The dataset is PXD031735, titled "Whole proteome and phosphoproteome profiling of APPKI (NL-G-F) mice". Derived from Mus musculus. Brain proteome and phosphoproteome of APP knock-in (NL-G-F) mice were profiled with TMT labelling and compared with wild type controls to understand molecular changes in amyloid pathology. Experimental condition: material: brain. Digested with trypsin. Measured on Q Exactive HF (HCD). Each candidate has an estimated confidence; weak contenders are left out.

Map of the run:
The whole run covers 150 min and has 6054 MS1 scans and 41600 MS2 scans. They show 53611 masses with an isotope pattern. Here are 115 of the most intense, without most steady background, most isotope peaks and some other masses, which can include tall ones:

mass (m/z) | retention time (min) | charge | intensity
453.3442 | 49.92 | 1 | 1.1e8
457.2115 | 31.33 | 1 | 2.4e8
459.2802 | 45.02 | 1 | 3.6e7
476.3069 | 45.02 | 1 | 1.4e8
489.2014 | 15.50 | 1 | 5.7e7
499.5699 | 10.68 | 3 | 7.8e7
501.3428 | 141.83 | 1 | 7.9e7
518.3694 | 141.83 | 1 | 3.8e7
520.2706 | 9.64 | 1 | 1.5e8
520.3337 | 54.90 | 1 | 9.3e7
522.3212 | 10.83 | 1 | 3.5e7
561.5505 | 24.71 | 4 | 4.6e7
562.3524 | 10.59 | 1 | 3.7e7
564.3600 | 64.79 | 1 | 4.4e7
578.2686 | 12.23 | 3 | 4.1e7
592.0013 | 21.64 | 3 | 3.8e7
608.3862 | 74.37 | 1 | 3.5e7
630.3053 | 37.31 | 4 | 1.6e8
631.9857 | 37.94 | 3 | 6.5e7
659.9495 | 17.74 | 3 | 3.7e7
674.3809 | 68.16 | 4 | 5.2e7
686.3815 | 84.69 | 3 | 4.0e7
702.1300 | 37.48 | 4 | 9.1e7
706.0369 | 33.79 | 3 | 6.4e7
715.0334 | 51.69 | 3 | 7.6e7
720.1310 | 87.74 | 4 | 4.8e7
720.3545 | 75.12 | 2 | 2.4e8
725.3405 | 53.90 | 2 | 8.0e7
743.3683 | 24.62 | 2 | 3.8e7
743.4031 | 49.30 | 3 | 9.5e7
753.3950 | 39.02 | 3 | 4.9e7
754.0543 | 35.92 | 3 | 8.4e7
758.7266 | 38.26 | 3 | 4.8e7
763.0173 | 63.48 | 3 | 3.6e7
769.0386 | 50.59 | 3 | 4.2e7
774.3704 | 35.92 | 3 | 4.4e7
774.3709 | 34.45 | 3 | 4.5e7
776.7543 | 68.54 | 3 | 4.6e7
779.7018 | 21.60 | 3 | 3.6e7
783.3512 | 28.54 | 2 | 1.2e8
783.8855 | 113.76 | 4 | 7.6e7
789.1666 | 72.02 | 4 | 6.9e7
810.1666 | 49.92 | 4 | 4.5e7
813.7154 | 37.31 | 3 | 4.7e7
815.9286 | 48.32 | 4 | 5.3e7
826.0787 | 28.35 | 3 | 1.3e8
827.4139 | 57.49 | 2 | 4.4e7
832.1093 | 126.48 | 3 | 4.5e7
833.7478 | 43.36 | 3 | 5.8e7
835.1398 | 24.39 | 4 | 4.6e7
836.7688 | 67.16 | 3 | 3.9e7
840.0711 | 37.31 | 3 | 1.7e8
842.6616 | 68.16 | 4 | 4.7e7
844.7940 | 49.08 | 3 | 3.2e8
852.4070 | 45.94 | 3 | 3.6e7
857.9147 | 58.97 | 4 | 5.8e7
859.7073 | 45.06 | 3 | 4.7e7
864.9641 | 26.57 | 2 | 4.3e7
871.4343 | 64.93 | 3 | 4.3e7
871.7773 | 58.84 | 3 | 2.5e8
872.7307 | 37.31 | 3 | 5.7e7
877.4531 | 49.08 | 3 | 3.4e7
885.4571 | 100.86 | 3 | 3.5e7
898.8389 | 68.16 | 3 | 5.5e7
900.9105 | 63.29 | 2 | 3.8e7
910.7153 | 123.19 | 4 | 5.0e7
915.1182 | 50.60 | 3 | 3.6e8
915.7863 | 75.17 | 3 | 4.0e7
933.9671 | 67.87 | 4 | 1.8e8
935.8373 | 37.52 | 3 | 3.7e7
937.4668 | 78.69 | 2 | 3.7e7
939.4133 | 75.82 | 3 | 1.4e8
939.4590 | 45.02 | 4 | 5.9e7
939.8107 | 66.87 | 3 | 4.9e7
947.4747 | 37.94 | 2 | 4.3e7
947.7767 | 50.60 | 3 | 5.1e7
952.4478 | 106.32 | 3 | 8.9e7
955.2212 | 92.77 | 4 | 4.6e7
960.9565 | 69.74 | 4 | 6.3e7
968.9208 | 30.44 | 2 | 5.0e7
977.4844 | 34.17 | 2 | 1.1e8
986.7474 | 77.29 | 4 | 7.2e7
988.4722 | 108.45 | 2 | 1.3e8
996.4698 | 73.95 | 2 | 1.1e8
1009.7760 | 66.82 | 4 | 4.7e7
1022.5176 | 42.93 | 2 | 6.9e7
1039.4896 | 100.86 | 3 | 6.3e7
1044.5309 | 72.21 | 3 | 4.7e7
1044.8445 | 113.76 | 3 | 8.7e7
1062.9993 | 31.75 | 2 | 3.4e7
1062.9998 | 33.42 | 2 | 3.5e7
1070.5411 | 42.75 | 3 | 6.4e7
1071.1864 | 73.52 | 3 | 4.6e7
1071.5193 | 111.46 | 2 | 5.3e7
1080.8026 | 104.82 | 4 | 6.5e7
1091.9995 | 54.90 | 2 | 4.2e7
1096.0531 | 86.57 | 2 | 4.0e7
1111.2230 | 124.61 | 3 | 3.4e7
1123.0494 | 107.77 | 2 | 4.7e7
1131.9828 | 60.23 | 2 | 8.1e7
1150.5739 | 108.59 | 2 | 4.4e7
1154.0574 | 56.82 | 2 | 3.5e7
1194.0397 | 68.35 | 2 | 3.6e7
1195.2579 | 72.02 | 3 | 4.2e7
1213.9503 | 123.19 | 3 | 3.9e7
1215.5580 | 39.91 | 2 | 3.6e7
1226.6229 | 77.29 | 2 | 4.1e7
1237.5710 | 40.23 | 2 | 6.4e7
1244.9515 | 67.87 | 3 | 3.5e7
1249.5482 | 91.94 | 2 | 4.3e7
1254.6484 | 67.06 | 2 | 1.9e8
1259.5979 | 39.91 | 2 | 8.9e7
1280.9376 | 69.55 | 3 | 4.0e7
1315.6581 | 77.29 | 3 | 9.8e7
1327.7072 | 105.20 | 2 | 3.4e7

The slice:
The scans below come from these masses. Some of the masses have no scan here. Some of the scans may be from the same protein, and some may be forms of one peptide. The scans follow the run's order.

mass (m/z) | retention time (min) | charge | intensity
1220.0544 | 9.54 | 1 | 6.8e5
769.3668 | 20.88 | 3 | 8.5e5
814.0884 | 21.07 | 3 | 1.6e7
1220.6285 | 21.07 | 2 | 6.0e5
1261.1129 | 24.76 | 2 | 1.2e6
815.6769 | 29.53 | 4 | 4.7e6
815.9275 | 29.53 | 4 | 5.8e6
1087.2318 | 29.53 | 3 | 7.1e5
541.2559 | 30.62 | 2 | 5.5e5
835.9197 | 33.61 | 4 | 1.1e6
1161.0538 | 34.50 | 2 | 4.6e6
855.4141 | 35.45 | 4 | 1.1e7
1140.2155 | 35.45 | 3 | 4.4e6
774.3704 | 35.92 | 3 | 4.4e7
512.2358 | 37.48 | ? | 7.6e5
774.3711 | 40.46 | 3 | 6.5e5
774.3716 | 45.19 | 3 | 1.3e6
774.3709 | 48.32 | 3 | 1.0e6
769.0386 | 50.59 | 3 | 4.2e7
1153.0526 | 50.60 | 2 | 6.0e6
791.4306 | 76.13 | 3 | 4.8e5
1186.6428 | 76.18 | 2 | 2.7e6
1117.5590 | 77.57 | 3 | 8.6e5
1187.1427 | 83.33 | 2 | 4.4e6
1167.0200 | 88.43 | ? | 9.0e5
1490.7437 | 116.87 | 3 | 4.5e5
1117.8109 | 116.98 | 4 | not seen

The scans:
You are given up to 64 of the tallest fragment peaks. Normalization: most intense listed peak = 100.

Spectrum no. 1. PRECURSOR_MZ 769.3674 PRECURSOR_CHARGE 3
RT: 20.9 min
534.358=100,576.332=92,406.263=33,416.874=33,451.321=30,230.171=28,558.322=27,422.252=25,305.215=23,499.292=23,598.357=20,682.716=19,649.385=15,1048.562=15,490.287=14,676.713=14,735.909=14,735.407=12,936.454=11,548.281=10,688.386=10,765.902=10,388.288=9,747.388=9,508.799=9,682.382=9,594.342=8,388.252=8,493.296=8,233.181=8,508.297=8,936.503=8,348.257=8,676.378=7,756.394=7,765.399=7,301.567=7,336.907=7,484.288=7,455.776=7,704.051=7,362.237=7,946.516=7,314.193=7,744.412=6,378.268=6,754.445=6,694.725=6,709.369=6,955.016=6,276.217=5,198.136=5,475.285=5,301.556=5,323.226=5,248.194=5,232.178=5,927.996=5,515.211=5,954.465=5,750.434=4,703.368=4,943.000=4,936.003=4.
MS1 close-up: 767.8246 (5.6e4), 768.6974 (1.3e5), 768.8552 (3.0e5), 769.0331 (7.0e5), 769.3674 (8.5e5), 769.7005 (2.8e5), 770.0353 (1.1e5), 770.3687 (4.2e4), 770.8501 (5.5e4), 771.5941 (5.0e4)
Annotated peaks: none
Proposed sequence: unidentified

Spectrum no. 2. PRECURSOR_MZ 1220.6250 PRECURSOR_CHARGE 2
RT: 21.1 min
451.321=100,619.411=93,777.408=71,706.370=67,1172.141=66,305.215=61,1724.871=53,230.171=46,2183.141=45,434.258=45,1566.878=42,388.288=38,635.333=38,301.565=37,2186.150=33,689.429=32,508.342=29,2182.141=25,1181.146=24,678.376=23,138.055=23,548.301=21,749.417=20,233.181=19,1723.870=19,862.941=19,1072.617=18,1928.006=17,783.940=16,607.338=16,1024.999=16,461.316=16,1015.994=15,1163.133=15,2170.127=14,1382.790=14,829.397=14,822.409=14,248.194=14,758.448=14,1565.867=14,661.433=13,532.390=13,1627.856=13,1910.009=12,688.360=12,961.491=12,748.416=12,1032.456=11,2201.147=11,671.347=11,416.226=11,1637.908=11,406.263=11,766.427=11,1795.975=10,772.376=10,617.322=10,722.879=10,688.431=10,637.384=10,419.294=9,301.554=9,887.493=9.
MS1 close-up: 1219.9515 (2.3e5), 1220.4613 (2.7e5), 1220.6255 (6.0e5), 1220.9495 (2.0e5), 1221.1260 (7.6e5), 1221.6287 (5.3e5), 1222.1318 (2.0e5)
Annotated peaks: y1 = 451.321, y3 = 619.411, b1 = 434.258, b2 = 548.301, b3 = 635.333, b4 = 706.370, b5 = 777.408, b7 = 961.491, y4-H3PO4 = 688.431, y13-H3PO4 = 1565.867, b3-H2O = 617.322, b4-H2O = 688.360, b15-H3PO4 = 1723.870, a1 = 406.263, a3 = 607.338, a4 = 678.376, a5 = 749.417, intact tag = 305.215
Proposed sequence: [TMTpro]-ENSAAPSPGRPQSAS[Phospho]PAK[TMTpro]
Match probability: 95%

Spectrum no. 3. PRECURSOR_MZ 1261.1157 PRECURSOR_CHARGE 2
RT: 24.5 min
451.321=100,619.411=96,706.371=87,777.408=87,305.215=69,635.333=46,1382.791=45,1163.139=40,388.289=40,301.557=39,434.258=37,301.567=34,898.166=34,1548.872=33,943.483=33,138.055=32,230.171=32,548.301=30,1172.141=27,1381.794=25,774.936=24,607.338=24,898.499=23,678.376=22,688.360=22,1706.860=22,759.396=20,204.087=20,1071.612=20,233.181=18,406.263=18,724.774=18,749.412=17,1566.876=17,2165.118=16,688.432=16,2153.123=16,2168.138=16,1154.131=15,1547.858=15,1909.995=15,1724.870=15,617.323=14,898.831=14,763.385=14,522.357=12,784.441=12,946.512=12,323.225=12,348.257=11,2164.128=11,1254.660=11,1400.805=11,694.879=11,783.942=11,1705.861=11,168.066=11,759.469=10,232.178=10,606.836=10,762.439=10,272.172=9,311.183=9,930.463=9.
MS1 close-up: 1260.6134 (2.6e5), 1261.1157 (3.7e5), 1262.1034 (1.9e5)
Annotated peaks: y1 = 451.321, y2 = 522.357, y3 = 619.411, b1 = 434.258, b2 = 548.301, b3 = 635.333, b4 = 706.371, b5 = 777.408, y4-H3PO4 = 688.432, y5-H3PO4 = 759.469, y8-H3PO4 = 1071.612, y11-H3PO4 = 1381.794, b3-H2O = 617.323, b4-H2O = 688.360, b5-H2O = 759.396, b7-H3PO4 = 943.483, a1 = 406.263, a3 = 607.338, a4 = 678.376, a5 = 749.412, internal PGR = 311.183, intact tag = 305.215, y11-H3PO4 isotope = 1382.791
Proposed sequence: [TMTpro]-ENSAAPS[Phospho]PGRPQSAS[Phospho]PAK[TMTpro] as its M+1 isotope
Match probability: 98%

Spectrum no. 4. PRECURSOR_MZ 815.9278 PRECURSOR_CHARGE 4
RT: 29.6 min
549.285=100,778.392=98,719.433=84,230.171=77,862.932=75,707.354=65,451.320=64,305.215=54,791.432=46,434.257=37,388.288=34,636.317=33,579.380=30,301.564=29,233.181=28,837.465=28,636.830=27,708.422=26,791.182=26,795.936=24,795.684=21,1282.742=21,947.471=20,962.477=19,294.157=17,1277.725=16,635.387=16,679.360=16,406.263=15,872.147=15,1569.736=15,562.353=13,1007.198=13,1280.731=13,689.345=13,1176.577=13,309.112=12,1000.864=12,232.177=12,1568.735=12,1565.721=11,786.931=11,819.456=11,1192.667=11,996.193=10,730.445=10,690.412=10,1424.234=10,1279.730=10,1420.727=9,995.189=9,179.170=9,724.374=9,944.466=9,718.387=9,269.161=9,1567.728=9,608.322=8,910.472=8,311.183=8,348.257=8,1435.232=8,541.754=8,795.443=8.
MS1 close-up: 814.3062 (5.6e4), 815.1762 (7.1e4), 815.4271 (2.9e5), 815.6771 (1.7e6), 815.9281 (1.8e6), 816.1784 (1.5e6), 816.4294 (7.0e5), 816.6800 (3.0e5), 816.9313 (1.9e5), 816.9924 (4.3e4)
Annotated peaks: y1 = 451.320, y2 = 579.380, y3 = 708.422, y4 = 837.465, y5²⁺ = 635.387, y7²⁺ = 719.433, b1 = 434.257, b2 = 549.285, y2-NH3 = 562.353, y3-H2O = 690.412, y4-H2O = 819.456, y17-H2O²⁺ = 1192.667, b4-H3PO4 = 689.345, b7-H3PO4 = 944.466, b15-H3PO4²⁺ = 862.932, a1 = 406.263, p-H3PO4⁴⁺ = 791.182, internal PGR = 311.183, internal PAK[TMTpro]E = 730.445, intact tag = 305.215, p-H3PO4⁴⁺ isotope = 791.432
Proposed sequence: [TMTpro]-EN[Deamidated]S[Phospho]AAPSPGRPQSASPAK[TMTpro]EEQK[TMTpro] as its M+1 isotope
Match probability: 90%

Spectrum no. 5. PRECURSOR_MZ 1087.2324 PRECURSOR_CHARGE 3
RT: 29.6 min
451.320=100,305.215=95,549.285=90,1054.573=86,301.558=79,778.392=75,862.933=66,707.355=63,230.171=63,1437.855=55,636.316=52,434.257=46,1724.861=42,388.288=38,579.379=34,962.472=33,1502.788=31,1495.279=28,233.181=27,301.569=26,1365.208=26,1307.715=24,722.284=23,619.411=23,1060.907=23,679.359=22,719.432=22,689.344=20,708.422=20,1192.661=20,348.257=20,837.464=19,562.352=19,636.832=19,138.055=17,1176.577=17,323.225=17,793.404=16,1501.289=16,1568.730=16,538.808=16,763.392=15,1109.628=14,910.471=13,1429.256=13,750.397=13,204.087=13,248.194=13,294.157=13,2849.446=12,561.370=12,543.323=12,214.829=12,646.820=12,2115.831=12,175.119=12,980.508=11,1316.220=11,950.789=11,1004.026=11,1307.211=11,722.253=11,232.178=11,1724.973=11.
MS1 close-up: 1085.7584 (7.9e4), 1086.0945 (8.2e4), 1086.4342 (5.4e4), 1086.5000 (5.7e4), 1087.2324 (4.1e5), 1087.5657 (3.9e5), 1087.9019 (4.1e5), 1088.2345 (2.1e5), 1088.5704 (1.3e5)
Annotated peaks: y1 = 451.320, y2 = 579.379, y3 = 708.422, y4 = 837.464, y7 = 1437.855, y7²⁺ = 719.432, y15²⁺ = 1109.628, b1 = 434.257, b2 = 549.285, y2-H2O = 561.370, y2-NH3 = 562.352, y17-H2O²⁺ = 1192.661, y20-H3PO4²⁺ = 1307.211, b4-H3PO4 = 689.344, b15-H3PO4 = 1724.861, b15-H3PO4²⁺ = 862.933, p-H3PO4³⁺ = 1054.573, intact tag = 305.215, y20-H3PO4²⁺ isotope = 1307.715
Proposed sequence: [TMTpro]-EN[Deamidated]S[Phospho]AAPSPGRPQSASPAK[TMTpro]EEQK[TMTpro]
Match probability: 90%

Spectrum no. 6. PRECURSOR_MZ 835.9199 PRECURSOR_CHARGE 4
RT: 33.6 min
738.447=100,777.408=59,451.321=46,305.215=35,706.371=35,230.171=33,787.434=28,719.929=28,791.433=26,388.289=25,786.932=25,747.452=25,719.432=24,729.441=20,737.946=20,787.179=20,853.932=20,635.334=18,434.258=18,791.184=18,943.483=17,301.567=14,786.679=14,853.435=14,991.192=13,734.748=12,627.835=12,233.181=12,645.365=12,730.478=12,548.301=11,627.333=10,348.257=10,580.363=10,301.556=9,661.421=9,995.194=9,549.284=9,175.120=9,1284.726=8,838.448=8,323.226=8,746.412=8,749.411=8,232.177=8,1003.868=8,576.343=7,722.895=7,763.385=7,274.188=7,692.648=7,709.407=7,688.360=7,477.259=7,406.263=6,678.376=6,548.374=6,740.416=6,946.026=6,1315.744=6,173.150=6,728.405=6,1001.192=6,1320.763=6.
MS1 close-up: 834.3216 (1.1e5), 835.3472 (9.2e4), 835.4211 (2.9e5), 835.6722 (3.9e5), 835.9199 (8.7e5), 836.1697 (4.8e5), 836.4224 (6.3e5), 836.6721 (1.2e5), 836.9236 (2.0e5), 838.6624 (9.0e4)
Annotated peaks: y1 = 451.321, y2 = 580.363, y3 = 709.407, y4 = 838.448, y7²⁺ = 719.929, b1 = 434.258, b2 = 548.301, b3 = 635.334, b4 = 706.371, b5 = 777.408, y12-H3PO4²⁺ = 946.026, b4-H2O = 688.360, b7-H3PO4 = 943.483, b10-H3PO4²⁺ = 627.333, a1 = 406.263, a4 = 678.376, a5 = 749.411, intact tag = 305.215, b10-H3PO4²⁺ isotope = 627.835
Proposed sequence: [TMTpro]-ENSAAPS[Phospho]PGRPQSAS[Phospho]PAK[TMTpro]EEQ[Deamidated]K[TMTpro] as its M+1 isotope
Match probability: 90%

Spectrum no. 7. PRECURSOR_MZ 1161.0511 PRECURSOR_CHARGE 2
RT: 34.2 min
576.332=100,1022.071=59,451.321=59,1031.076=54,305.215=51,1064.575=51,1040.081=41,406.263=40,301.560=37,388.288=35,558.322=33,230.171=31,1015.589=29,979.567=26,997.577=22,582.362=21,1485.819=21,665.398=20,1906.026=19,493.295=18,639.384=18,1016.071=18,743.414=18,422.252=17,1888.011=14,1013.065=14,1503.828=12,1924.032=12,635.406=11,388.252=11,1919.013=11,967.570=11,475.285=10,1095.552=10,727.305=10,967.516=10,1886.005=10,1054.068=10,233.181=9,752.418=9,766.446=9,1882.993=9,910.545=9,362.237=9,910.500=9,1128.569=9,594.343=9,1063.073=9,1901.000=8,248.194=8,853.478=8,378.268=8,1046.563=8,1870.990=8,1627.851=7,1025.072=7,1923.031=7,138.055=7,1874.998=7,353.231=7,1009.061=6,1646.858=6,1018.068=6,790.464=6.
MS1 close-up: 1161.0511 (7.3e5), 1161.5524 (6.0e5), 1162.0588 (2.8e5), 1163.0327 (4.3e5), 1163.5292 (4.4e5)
Annotated peaks: y1 = 451.321, y2 = 582.362, b1 = 406.263, b2 = 493.295, b3 = 594.343, b5 = 790.464, y3-CH4SO = 665.398, y4-CH4SO = 766.446, b2-H2O = 475.285, b3-H2O = 576.332, b7-H3PO4 = 1015.589, b7-H2O = 1095.552, a1 = 378.268, internal PVR = 353.231, intact tag = 305.215
Proposed sequence: [TMTpro]-TSTPVRS[Phospho]PGGS[Phospho]TM[Oxidation]MK[TMTpro]
Match probability: 55%
Other contenders: [TMTpro]-TSTPVRS[Phospho]PGGST[Phospho]M[Oxidation]MK[TMTpro] - 40%

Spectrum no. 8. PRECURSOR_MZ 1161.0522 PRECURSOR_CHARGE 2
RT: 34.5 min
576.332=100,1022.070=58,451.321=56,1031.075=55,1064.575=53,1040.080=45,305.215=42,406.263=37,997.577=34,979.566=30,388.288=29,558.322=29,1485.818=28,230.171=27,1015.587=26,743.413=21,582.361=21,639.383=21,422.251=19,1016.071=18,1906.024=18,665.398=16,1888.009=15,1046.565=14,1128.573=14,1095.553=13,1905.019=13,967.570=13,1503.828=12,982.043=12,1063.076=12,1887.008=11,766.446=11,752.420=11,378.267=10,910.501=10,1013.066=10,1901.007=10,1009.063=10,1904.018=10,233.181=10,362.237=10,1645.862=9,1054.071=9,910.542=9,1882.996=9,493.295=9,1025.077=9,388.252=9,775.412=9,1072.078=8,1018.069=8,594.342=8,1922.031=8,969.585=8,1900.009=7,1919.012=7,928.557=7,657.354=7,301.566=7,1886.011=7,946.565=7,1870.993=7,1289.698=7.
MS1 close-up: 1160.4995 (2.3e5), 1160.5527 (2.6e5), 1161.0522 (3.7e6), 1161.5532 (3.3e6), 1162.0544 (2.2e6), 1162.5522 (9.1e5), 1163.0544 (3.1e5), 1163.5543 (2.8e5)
Annotated peaks: y1 = 451.321, y2 = 582.361, y8 = 1128.573, b1 = 406.263, b2 = 493.295, y3-CH4SO = 665.398, y4-CH4SO = 766.446, y6-CH4SO = 910.501, y8-CH4SO = 1064.575, y12-H3PO4²⁺ = 775.412, b3-H3PO4 = 576.332, b6-H3PO4 = 928.557, b7-H3PO4 = 1095.553, a1 = 378.267, intact tag = 305.215
Proposed sequence: [TMTpro]-TST[Phospho]PVRS[Phospho]PGGSTM[Oxidation]MK[TMTpro]
Match probability: 60%
Other contenders: [TMTpro]-TSTPVRS[Phospho]PGGST[Phospho]M[Oxidation]MK[TMTpro] - 15%; [TMTpro]-TSTPVRS[Phospho]PGGS[Phospho]TM[Oxidation]MK[TMTpro] - 15%

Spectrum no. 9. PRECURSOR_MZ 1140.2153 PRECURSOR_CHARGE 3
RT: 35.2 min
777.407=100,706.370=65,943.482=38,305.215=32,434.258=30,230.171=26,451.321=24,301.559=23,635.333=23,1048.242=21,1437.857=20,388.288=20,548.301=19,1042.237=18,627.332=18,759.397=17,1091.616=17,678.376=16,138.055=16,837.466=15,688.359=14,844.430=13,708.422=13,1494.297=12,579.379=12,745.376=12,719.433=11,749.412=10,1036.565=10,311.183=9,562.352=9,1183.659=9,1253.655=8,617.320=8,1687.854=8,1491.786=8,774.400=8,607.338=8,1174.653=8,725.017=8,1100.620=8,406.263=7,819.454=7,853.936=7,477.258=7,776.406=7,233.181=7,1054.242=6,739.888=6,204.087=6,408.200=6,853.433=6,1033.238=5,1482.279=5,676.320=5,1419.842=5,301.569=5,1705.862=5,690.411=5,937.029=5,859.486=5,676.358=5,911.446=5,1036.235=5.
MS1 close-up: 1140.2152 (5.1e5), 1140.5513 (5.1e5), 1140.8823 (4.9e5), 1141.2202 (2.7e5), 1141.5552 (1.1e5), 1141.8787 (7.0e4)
Compared with scan 5, this peptide measures about 158.95 Da heavier. Recurring here: scan 5's b1, y1, y2, y3, y4, y7 and y7²⁺.
Annotated peaks: y1 = 451.321, y2 = 579.379, y3 = 708.422, y4 = 837.466, y7 = 1437.857, y7²⁺ = 719.433, b1 = 434.258, b2 = 548.301, b3 = 635.333, b4 = 706.370, b5 = 777.407, b10²⁺ = 676.320, y2-NH3 = 562.352, y3-H2O = 690.411, y4-H2O = 819.454, y7-H2O = 1419.842, b3-H2O = 617.320, b4-H2O = 688.359, b5-H2O = 759.397, b7-H3PO4 = 943.482, b10-H3PO4 = 1253.655, b10-H3PO4²⁺ = 627.332, b12-H3PO4²⁺ = 739.888, a1 = 406.263, a3 = 607.338, a4 = 678.376, a5 = 749.412, internal PGR = 311.183, internal PAK[TMTpro]EE = 859.486, intact tag = 305.215
Proposed sequence: [TMTpro]-ENSAAPS[Phospho]PGRPQS[Phospho]AS[Phospho]PAK[TMTpro]EEQK[TMTpro]
Match probability: 98%

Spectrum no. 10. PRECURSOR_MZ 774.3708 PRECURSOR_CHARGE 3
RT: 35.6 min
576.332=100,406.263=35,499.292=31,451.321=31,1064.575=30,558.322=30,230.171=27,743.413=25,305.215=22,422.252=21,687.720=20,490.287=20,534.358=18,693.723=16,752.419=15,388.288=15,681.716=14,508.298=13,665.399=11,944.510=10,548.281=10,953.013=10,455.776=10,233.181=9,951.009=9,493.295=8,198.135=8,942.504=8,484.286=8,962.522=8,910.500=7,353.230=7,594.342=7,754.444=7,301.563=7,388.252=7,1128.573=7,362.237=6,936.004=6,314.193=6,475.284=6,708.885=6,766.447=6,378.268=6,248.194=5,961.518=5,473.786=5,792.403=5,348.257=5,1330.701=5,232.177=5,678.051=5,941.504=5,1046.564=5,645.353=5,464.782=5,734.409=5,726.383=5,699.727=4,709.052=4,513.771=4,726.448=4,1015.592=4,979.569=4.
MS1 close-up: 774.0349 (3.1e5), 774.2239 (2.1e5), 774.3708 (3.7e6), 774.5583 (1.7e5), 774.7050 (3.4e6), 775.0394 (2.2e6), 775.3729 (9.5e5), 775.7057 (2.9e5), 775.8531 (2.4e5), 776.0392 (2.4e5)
Annotated peaks: y1 = 451.321, b1 = 406.263, b2 = 493.295, b3 = 594.342, b6²⁺ = 473.786, y2-CH4SO = 534.358, y3-CH4SO = 665.399, y4-CH4SO = 766.447, b2-H2O = 475.284, b3-H2O = 576.332, b6-H2O²⁺ = 464.782, b7-H3PO4 = 1015.592, b7-H3PO4²⁺ = 508.298, b7-H2O²⁺ = 548.281, a1 = 378.268, internal PVR = 353.230, intact tag = 305.215
Proposed sequence: [TMTpro]-TSTPVRS[Phospho]PGGS[Phospho]TMM[Oxidation]K[TMTpro]
Match probability: 30%
Other contenders: [TMTpro]-TST[Phospho]PVRS[Phospho]PGGSTMM[Oxidation]K[TMTpro] - 25%; [TMTpro]-TSTPVRS[Phospho]PGGST[Phospho]MM[Oxidation]K[TMTpro] - 20%; [TMTpro]-TST[Phospho]PVRSPGGS[Phospho]TMM[Oxidation]K[TMTpro] - 5%

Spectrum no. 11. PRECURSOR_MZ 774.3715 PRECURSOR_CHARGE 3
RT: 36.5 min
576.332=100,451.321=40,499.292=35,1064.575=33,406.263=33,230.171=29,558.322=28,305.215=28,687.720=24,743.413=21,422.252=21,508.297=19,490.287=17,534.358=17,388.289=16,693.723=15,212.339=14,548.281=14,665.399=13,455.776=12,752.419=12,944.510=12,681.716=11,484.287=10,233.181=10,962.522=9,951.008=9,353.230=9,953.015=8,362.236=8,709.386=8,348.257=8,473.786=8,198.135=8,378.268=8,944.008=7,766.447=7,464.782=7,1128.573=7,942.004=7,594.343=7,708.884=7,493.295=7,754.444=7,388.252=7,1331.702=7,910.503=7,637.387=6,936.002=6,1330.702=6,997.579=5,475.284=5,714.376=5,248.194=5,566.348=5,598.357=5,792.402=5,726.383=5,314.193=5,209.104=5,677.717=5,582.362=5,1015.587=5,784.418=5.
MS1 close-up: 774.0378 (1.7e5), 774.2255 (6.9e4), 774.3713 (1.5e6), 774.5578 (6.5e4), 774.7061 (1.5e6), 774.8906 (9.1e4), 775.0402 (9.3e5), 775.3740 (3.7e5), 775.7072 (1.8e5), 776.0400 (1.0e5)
Annotated peaks: y1 = 451.321, y2 = 598.357, b1 = 406.263, b2 = 493.295, b3 = 594.343, b6²⁺ = 473.786, y2-CH4SO = 534.358, y3-CH4SO = 665.399, y4-CH4SO = 766.447, b2-H2O = 475.284, b3-H2O = 576.332, b6-H2O²⁺ = 464.782, b7-H3PO4 = 1015.587, b7-H3PO4²⁺ = 508.297, b7-H2O²⁺ = 548.281, a1 = 378.268, a3 = 566.348, internal PVR = 353.230, intact tag = 305.215
Proposed sequence: [TMTpro]-TSTPVRS[Phospho]PGGS[Phospho]TMM[Oxidation]K[TMTpro]
Match probability: 40%
Other contenders: [TMTpro]-TSTPVRS[Phospho]PGGST[Phospho]MM[Oxidation]K[TMTpro] - 25%; [TMTpro]-TST[Phospho]PVRS[Phospho]PGGSTM[Oxidation]MK[TMTpro] - 15%; [TMTpro]-TST[Phospho]PVRS[Phospho]PGGSTMM[Oxidation]K[TMTpro] - 10%

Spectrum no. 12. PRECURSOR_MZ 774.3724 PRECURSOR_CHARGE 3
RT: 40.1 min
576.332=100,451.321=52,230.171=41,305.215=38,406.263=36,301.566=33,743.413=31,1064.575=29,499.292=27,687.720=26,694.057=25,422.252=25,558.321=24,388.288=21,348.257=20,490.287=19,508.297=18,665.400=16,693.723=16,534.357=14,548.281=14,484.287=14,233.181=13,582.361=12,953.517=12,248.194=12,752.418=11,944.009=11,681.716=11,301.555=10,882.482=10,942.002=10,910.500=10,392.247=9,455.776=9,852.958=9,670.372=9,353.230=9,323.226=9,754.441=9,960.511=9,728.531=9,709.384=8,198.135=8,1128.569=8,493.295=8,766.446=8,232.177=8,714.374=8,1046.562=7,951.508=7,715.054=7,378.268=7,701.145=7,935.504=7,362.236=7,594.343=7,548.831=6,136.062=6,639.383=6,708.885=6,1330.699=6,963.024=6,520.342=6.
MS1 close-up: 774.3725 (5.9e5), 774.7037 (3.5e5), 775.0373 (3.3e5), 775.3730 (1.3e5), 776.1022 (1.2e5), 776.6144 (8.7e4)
Annotated peaks: y1 = 451.321, y2 = 582.361, y8 = 1128.569, b1 = 406.263, b2 = 493.295, y3-CH4SO = 665.400, y4-CH4SO = 766.446, y6-CH4SO = 910.500, y8-CH4SO = 1064.575, b3-H3PO4 = 576.332, b7-H3PO4²⁺ = 548.281, a1 = 378.268, internal PVR = 353.230, intact tag = 305.215
Proposed sequence: [TMTpro]-TST[Phospho]PVRS[Phospho]PGGSTM[Oxidation]MK[TMTpro]
Match probability: 50%
Other contenders: [TMTpro]-TSTPVRS[Phospho]PGGS[Phospho]TM[Oxidation]MK[TMTpro] - 25%; [TMTpro]-TSTPVRS[Phospho]PGGST[Phospho]M[Oxidation]MK[TMTpro] - 15%

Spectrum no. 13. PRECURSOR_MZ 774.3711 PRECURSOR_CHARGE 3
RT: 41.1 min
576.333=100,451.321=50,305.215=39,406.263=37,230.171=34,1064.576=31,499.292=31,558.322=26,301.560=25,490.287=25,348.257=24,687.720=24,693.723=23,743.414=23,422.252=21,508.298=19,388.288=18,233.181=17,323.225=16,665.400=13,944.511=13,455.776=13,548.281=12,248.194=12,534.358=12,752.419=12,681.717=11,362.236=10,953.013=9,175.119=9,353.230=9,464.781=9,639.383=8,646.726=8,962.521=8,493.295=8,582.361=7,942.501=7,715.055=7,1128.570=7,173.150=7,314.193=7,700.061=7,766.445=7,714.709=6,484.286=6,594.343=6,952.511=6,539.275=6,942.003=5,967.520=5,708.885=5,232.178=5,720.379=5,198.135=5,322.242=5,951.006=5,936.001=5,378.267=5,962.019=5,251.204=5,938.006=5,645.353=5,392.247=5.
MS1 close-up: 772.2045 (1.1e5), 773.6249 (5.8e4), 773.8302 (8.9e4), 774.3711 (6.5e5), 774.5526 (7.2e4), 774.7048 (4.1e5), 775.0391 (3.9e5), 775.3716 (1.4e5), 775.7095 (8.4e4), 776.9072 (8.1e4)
Annotated peaks: y1 = 451.321, y2 = 582.361, y8 = 1128.570, b1 = 406.263, b2 = 493.295, y3-CH4SO = 665.400, y4-CH4SO = 766.445, y7-CH4SO = 967.520, y8-CH4SO = 1064.576, b3-H3PO4 = 576.333, b6-H3PO4²⁺ = 464.781, b7-H3PO4²⁺ = 548.281, a1 = 378.267, internal PVR = 353.230, intact tag = 305.215
Proposed sequence: [TMTpro]-TST[Phospho]PVRS[Phospho]PGGSTM[Oxidation]MK[TMTpro]
Match probability: 85%

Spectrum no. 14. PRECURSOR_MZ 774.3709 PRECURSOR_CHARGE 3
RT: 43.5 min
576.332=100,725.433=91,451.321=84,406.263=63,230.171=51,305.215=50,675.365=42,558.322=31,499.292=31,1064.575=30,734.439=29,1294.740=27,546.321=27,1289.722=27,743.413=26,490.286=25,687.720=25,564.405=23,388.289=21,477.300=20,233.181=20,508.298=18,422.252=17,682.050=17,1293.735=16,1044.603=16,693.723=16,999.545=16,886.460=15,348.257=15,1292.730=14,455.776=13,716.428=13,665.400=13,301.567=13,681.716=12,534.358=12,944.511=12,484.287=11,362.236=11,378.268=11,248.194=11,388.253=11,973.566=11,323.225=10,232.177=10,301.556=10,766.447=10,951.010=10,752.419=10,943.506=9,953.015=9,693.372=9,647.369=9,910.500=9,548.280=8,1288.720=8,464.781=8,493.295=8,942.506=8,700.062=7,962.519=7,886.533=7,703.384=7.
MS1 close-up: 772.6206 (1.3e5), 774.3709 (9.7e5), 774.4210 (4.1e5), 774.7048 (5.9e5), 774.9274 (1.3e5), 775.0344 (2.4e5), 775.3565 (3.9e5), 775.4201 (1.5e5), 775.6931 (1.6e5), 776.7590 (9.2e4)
Annotated peaks: y1 = 451.321, b1 = 406.263, b2 = 493.295, y3-CH4SO = 665.400, y4-CH4SO = 766.447, y6-CH4SO = 910.500, y8-CH4SO = 1064.575, b3-H3PO4 = 576.332, b6-H3PO4²⁺ = 464.781, b7-H3PO4²⁺ = 548.280, a1 = 378.268, intact tag = 305.215
Proposed sequence: [TMTpro]-TST[Phospho]PVRS[Phospho]PGGSTM[Oxidation]MK[TMTpro]
Match probability: 40%
Other contenders: [TMTpro]-TST[Phospho]PVRSPGGS[Phospho]TM[Oxidation]MK[TMTpro] - 25%; [TMTpro]-TST[Phospho]PVRSPGGST[Phospho]M[Oxidation]MK[TMTpro] - 20%

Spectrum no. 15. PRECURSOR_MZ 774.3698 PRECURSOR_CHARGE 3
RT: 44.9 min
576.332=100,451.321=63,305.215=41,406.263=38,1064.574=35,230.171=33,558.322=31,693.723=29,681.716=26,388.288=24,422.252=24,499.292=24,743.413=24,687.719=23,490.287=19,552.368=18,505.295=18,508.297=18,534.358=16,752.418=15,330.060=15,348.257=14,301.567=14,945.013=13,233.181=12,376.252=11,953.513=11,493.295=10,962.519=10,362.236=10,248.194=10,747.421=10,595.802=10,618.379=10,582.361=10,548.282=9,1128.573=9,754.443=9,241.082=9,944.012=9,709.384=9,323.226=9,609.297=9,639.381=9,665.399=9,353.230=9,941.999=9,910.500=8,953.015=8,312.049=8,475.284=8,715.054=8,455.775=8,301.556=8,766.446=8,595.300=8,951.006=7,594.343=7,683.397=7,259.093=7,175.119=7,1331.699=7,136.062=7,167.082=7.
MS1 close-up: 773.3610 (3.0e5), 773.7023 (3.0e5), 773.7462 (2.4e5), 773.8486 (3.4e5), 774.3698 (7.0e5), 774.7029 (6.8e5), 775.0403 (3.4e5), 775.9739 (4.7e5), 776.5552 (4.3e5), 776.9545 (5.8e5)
Annotated peaks: y1 = 451.321, y2 = 582.361, b1 = 406.263, b2 = 493.295, b3 = 594.343, y3-CH4SO = 665.399, y4-CH4SO = 766.446, b2-H2O = 475.284, b3-H2O = 576.332, b7-H3PO4²⁺ = 508.297, b7-H2O²⁺ = 548.282, internal PVR = 353.230, intact tag = 305.215
Proposed sequence: [TMTpro]-TSTPVRS[Phospho]PGGS[Phospho]TM[Oxidation]MK[TMTpro]
Match probability: 35%
Other contenders: [TMTpro]-TST[Phospho]PVRS[Phospho]PGGSTM[Oxidation]MK[TMTpro] - 30%; [TMTpro]-TSTPVRS[Phospho]PGGST[Phospho]M[Oxidation]MK[TMTpro] - 20%

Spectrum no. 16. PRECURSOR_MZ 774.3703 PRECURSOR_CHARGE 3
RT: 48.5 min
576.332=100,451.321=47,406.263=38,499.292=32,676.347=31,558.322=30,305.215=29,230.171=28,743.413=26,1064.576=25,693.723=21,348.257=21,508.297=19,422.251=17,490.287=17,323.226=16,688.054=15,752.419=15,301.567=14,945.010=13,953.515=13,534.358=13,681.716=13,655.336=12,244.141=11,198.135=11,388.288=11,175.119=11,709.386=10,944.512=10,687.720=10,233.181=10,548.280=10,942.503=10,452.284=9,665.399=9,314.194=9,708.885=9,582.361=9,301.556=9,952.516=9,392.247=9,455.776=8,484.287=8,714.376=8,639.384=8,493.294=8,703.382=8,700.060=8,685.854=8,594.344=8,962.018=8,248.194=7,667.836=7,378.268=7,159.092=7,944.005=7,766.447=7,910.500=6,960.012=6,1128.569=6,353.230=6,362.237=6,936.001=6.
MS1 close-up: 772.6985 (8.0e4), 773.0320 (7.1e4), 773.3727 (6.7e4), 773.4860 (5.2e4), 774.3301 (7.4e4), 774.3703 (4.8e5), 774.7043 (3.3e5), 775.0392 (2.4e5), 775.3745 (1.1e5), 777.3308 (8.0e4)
Annotated peaks: y1 = 451.321, y2 = 582.361, b1 = 406.263, b2 = 493.294, b3 = 594.344, y3-CH4SO = 665.399, y4-CH4SO = 766.447, b3-H2O = 576.332, b7-H3PO4²⁺ = 508.297, b7-H2O²⁺ = 548.280, a1 = 378.268, internal PVR = 353.230, intact tag = 305.215
Proposed sequence: [TMTpro]-TSTPVRS[Phospho]PGGS[Phospho]TM[Oxidation]MK[TMTpro]
Match probability: 40%
Other contenders: [TMTpro]-TST[Phospho]PVRS[Phospho]PGGSTM[Oxidation]MK[TMTpro] - 25%; [TMTpro]-TSTPVRS[Phospho]PGGST[Phospho]M[Oxidation]MK[TMTpro] - 20%

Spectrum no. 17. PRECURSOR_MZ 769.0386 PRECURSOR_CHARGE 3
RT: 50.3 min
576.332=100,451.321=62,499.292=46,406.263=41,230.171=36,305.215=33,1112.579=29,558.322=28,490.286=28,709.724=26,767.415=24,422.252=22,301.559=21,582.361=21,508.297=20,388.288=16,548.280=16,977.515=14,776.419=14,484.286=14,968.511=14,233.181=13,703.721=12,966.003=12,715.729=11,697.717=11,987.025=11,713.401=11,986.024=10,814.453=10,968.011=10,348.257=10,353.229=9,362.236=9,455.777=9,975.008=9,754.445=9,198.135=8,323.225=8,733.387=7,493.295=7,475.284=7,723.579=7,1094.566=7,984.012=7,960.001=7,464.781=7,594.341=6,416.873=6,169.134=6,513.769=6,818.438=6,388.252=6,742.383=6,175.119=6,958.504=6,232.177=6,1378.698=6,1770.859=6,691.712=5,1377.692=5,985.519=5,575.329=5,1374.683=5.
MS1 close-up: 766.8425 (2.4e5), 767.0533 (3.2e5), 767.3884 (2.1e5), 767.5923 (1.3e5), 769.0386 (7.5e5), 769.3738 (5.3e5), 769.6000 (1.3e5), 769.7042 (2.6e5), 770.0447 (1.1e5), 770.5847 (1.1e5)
Against scan 13, the neutral mass is about 16.00 Da lighter. Shared peaks include scan 13's b1, b2, y1 and y2. Shifted by that mass: scan 13's y8 to 1112.579.
Annotated peaks: y1 = 451.321, y2 = 582.361, y3 = 713.401, y4 = 814.453, y6 = 958.504, y8 = 1112.579, b1 = 406.263, b2 = 493.295, b6²⁺ = 513.769, y8-H2O = 1094.566, y12-H3PO4²⁺ = 767.415, b2-H2O = 475.284, b3-H3PO4 = 576.332, b6-H3PO4²⁺ = 464.781, b7-H3PO4²⁺ = 548.280, internal PVR = 353.229, intact tag = 305.215
Proposed sequence: [TMTpro]-TST[Phospho]PVRS[Phospho]PGGSTMMK[TMTpro]
Match probability: 98%

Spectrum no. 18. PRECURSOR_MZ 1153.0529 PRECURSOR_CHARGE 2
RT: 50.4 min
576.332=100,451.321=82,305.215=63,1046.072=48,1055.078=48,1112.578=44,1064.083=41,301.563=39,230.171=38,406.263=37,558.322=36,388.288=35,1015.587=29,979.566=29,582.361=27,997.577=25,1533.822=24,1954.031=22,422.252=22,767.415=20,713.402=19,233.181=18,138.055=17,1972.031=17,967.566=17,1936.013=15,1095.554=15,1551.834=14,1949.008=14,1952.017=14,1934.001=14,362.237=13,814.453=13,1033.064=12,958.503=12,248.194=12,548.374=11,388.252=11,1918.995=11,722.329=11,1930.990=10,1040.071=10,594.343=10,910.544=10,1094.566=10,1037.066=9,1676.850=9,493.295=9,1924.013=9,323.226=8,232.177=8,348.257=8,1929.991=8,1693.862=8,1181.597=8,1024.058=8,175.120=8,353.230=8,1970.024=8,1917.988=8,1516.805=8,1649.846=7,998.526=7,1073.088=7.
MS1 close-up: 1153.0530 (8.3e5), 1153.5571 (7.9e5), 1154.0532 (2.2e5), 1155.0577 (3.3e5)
Same neutral mass as scan 17, at another charge and at about the same time. The peaks in common include that scan's b1, b2, y1, y2, y3, y4, y6 and y8.
Annotated peaks: y1 = 451.321, y2 = 582.361, y3 = 713.402, y4 = 814.453, y6 = 958.503, y8 = 1112.578, b1 = 406.263, b2 = 493.295, y8-H2O = 1094.566, y9-H3PO4 = 1181.597, y12-H3PO4 = 1533.822, y12-H3PO4²⁺ = 767.415, b3-H3PO4 = 576.332, b7-H3PO4 = 1095.554, internal PVR = 353.230, intact tag = 305.215
Proposed sequence: [TMTpro]-TST[Phospho]PVRS[Phospho]PGGSTMMK[TMTpro]
Match probability: 98%

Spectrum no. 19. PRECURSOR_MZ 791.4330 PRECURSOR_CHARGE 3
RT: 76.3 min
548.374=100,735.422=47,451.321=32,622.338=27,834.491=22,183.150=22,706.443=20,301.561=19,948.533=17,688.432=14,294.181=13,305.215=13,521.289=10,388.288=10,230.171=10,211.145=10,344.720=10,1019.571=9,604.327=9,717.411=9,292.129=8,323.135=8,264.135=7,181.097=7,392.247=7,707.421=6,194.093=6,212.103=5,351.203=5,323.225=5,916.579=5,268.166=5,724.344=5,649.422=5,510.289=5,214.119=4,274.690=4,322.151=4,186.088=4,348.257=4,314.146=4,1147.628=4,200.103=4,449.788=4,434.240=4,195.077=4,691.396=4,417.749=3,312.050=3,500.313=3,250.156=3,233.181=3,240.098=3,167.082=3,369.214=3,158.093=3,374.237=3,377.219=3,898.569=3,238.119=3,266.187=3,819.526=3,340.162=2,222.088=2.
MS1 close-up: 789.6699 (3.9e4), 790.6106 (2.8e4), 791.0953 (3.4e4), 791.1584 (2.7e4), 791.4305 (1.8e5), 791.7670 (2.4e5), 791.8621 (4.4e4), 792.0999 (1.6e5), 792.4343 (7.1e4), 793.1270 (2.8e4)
Annotated peaks: y1 = 451.321, y2 = 548.374, y2²⁺ = 274.690, y3 = 649.422, y4 = 706.443, y5 = 819.526, y6 = 916.579, b1 = 392.247, b2 = 521.289, b3 = 622.338, b4 = 735.422, b5 = 834.491, b6 = 948.533, b7 = 1019.571, b8 = 1147.628, y4-H2O = 688.432, y4-H2O²⁺ = 344.720, y6-H2O = 898.569, y6-H2O²⁺ = 449.788, y7-H3PO4²⁺ = 500.313, b3-H2O = 604.327, b4-H2O = 717.411, internal NA-CO = 158.093, internal PL-CO = 183.150, internal NA = 186.088, internal AQ = 200.103, internal PL = 211.145, internal VN = 214.119, internal PLG = 268.166, internal NAQ = 314.146, internal PLGT = 369.214, intact tag = 305.215
Proposed sequence: [TMTpro]-SETLVNAQQT[Phospho]PLGTPK[TMTpro]
Match probability: 99%

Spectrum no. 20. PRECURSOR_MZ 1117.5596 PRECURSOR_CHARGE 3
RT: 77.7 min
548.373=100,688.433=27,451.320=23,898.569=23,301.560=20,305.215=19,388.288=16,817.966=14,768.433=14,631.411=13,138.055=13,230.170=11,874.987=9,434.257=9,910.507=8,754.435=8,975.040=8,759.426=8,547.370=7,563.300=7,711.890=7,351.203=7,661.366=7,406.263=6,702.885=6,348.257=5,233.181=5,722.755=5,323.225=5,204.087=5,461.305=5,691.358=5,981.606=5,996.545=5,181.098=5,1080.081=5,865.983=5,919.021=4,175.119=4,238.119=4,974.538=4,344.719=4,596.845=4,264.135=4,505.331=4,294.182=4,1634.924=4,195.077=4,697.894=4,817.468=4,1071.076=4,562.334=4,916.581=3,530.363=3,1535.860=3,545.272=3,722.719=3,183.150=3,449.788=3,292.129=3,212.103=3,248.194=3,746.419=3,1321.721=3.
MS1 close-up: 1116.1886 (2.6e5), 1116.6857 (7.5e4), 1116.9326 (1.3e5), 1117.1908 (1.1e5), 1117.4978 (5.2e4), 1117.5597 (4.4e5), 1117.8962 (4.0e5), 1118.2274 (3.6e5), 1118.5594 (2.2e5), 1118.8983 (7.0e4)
Annotated peaks: y1 = 451.320, y2 = 548.373, y6 = 996.545, b1 = 434.257, b2 = 563.300, b3 = 691.358, b4²⁺ = 562.334, y2-H2O = 530.363, y3-H3PO4 = 631.411, y4-H3PO4 = 688.433, y4-H3PO4²⁺ = 344.719, y6-H3PO4 = 898.569, y6-H3PO4²⁺ = 449.788, b5-H3PO4²⁺ = 596.845, b6-H3PO4 = 1321.721, b6-H3PO4²⁺ = 661.366, b7-H3PO4²⁺ = 711.890, b8-H3PO4 = 1535.860, b8-H3PO4²⁺ = 768.433, b9-H3PO4 = 1634.924, b9-H3PO4²⁺ = 817.966, b10-H3PO4²⁺ = 874.987, b11-H3PO4²⁺ = 910.507, b12-H3PO4²⁺ = 974.538, a1 = 406.263, intact tag = 305.215, b12-H3PO4²⁺ isotope = 975.040
Proposed sequence: [TMTpro]-EEQK[TMTpro]S[Phospho]ETLVNAQQT[Phospho]PLGT[Phospho]PK[TMTpro]
Match probability: 99%

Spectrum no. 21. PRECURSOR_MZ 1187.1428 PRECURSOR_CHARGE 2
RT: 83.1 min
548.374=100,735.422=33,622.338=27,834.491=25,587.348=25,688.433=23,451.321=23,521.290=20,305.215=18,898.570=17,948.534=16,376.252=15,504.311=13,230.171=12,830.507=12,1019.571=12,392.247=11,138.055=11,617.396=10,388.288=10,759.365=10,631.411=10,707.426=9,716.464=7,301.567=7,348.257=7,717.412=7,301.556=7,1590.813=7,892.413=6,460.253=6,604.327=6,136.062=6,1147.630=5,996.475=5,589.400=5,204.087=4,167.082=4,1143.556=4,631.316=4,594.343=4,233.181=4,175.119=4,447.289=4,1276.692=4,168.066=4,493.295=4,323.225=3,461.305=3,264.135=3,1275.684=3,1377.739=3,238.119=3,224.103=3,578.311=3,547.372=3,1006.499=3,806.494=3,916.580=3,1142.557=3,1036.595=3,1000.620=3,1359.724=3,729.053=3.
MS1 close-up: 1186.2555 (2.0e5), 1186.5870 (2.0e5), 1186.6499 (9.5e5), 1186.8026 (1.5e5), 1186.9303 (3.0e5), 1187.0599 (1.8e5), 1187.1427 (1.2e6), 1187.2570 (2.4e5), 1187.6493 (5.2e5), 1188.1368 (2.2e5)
Annotated peaks: y1 = 451.321, y2 = 548.374, b1 = 392.247, b2 = 521.290, b3 = 622.338, b4 = 735.422, b5 = 834.491, b6 = 948.534, b7 = 1019.571, b8 = 1147.630, b9 = 1275.684, y3-H3PO4 = 631.411, y4-H3PO4 = 688.433, y6-H3PO4 = 898.570, b3-H2O = 604.327, b4-H2O = 717.412, a2 = 493.295, a3 = 594.343, a4 = 707.426, a5 = 806.494, intact tag = 305.215, b9 isotope = 1276.692
Proposed sequence: [TMTpro]-SETLVNAQQTPLGT[Phospho]PK[TMTpro] as its M+1 isotope
Match probability: 98%

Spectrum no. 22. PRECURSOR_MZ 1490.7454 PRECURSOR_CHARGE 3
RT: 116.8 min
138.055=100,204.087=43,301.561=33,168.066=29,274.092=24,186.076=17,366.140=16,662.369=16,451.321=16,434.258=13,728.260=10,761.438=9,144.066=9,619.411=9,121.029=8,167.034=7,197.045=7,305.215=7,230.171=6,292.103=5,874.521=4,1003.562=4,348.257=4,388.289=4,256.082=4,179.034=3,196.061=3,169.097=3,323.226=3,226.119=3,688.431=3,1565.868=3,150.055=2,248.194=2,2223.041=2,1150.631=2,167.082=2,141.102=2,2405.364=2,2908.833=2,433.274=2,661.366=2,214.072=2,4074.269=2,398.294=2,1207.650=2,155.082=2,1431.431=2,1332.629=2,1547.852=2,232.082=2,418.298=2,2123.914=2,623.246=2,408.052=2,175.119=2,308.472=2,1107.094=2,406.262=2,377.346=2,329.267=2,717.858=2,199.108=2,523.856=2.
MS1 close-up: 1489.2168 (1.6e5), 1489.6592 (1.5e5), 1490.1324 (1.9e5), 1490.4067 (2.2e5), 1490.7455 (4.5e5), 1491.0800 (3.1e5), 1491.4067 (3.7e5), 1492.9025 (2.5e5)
Annotated peaks: y1 = 451.321, y3 = 619.411, b1 = 434.258, b3 = 662.369, b4 = 761.438, b5 = 874.521, b6 = 1003.562, b7 = 1150.631, b8 = 1207.650, y4-H3PO4 = 688.431, y13-H3PO4 = 1565.868, a1 = 406.262, intact tag = 305.215
Proposed sequence: [TMTpro]-EIDVLEFGES[Phospho]APAASK[TMTpro]ENSAAPSPGRPQSAS[Phospho]PAK[TMTpro] as its M+2 isotope
Match probability: 35%
Other contenders: [TMTpro]-EIDVLEFGESAPAASK[TMTpro]ENS[Phospho]AAPSPGRPQSAS[Phospho]PAK[TMTpro] as its M+2 isotope - 15%; [TMTpro]-EIDVLEFGESAPAAS[Phospho]K[TMTpro]ENSAAPSPGRPQSAS[Phospho]PAK[TMTpro] as its M+2 isotope - 15%; [TMTpro]-EIDVLEFGES[Phospho]APAASK[TMTpro]ENSAAPS[Phospho]PGRPQSASPAK[TMTpro] as its M+2 isotope - 5%

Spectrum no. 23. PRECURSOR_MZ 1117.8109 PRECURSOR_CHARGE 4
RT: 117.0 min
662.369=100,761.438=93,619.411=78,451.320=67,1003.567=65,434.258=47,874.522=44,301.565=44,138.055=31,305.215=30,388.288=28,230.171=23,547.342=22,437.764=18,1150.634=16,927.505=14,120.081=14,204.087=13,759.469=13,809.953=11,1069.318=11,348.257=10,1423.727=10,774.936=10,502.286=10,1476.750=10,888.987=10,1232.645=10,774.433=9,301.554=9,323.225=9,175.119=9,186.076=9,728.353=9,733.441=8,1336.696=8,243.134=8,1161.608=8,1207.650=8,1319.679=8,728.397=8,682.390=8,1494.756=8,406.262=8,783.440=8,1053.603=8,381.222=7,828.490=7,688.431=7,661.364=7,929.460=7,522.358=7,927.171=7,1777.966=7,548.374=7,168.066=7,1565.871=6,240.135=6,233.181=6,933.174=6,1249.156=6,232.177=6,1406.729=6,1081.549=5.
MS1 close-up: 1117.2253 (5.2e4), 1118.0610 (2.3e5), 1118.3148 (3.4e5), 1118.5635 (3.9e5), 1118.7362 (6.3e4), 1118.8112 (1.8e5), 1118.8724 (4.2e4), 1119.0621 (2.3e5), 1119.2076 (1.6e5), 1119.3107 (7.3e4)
Annotated peaks: y1 = 451.320, y2 = 522.358, y3 = 619.411, b1 = 434.258, b2 = 547.342, b3 = 662.369, b4 = 761.438, b5 = 874.522, b6 = 1003.567, b7 = 1150.634, b8 = 1207.650, b9 = 1336.696, b10 = 1423.727, b11 = 1494.756, y4-H3PO4 = 688.431, y5-H3PO4 = 759.469, y13-H3PO4 = 1565.871, y13-H3PO4²⁺ = 783.440, b11-H2O = 1476.750, a1 = 406.262, a4 = 733.441, internal APA = 240.135, internal LE = 243.134, Imm-F = 120.081, intact tag = 305.215
Proposed sequence: [TMTpro]-EIDVLEFGESAPAASK[TMTpro]ENS[Phospho]AAPSPGRPQSAS[Phospho]PAK[TMTpro]
Match probability: 45%
Other contenders: [TMTpro]-EIDVLEFGESAPAAS[Phospho]K[TMTpro]ENSAAPSPGRPQSAS[Phospho]PAK[TMTpro] - 45%

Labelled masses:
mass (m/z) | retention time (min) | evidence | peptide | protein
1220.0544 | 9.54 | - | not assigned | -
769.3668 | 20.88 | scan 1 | not assigned | -
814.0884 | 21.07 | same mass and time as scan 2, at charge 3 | [TMTpro]-ENSAAPSPGRPQSAS[Phospho]PAK[TMTpro] | Palm
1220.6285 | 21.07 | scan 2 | [TMTpro]-ENSAAPSPGRPQSAS[Phospho]PAK[TMTpro] | Palm
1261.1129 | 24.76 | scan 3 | [TMTpro]-ENSAAPS[Phospho]PGRPQSAS[Phospho]PAK[TMTpro] as its M+1 isotope | Palm
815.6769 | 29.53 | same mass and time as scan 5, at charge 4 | [TMTpro]-EN[Deamidated]S[Phospho]AAPSPGRPQSASPAK[TMTpro]EEQK[TMTpro] | Palm
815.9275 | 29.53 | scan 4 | [TMTpro]-EN[Deamidated]S[Phospho]AAPSPGRPQSASPAK[TMTpro]EEQK[TMTpro] as its M+1 isotope | Palm
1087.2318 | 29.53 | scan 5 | [TMTpro]-EN[Deamidated]S[Phospho]AAPSPGRPQSASPAK[TMTpro]EEQK[TMTpro] | Palm
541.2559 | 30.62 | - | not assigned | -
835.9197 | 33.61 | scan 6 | [TMTpro]-ENSAAPS[Phospho]PGRPQSAS[Phospho]PAK[TMTpro]EEQ[Deamidated]K[TMTpro] as its M+1 isotope | Palm
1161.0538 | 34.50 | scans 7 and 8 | [TMTpro]-TST[Phospho]PVRS[Phospho]PGGSTM[Oxidation]MK[TMTpro] (site uncertain) | Palm
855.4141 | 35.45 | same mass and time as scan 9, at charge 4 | [TMTpro]-ENSAAPS[Phospho]PGRPQS[Phospho]AS[Phospho]PAK[TMTpro]EEQK[TMTpro] | Palm
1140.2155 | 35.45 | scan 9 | [TMTpro]-ENSAAPS[Phospho]PGRPQS[Phospho]AS[Phospho]PAK[TMTpro]EEQK[TMTpro] | Palm
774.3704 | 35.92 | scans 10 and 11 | [TMTpro]-TSTPVRS[Phospho]PGGS[Phospho]TMM[Oxidation]K[TMTpro] (site uncertain) | Palm
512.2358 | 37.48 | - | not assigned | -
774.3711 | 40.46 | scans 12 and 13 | [TMTpro]-TST[Phospho]PVRS[Phospho]PGGSTM[Oxidation]MK[TMTpro] | Palm
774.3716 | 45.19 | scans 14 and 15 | [TMTpro]-TST[Phospho]PVRS[Phospho]PGGSTM[Oxidation]MK[TMTpro] (site uncertain) | Palm
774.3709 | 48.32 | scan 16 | [TMTpro]-TSTPVRS[Phospho]PGGS[Phospho]TM[Oxidation]MK[TMTpro] (site uncertain) | Palm
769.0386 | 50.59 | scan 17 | [TMTpro]-TST[Phospho]PVRS[Phospho]PGGSTMMK[TMTpro] | Palm
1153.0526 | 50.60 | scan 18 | [TMTpro]-TST[Phospho]PVRS[Phospho]PGGSTMMK[TMTpro] | Palm
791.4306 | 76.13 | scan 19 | [TMTpro]-SETLVNAQQT[Phospho]PLGTPK[TMTpro] | Palm
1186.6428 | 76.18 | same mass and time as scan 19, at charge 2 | [TMTpro]-SETLVNAQQT[Phospho]PLGTPK[TMTpro] | Palm
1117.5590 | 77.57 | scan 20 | [TMTpro]-EEQK[TMTpro]S[Phospho]ETLVNAQQT[Phospho]PLGT[Phospho]PK[TMTpro] | Palm
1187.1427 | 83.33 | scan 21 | [TMTpro]-SETLVNAQQTPLGT[Phospho]PK[TMTpro] as its M+1 isotope | Palm
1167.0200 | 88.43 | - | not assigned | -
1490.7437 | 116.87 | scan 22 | [TMTpro]-EIDVLEFGES[Phospho]APAASK[TMTpro]ENSAAPSPGRPQSAS[Phospho]PAK[TMTpro] as its M+2 isotope (only a guess) | Palm, if the peptide is right
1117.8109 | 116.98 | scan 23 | [TMTpro]-EIDVLEFGESAPAASK[TMTpro]ENS[Phospho]AAPSPGRPQSAS[Phospho]PAK[TMTpro] (site uncertain) | Palm

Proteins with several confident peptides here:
- Scans 2, 3, 4, 5, 6, 7, 8, 9, 10, 11, 12, 13, 14, 15, 16, 17, 18, 19, 20, 21 and 23: 6 peptides of Paralemmin-1 (Palm, Q9Z0P4). These scans cover residues 94-147 and 151-165 of its 383 residues. Scan 22 may belong here too.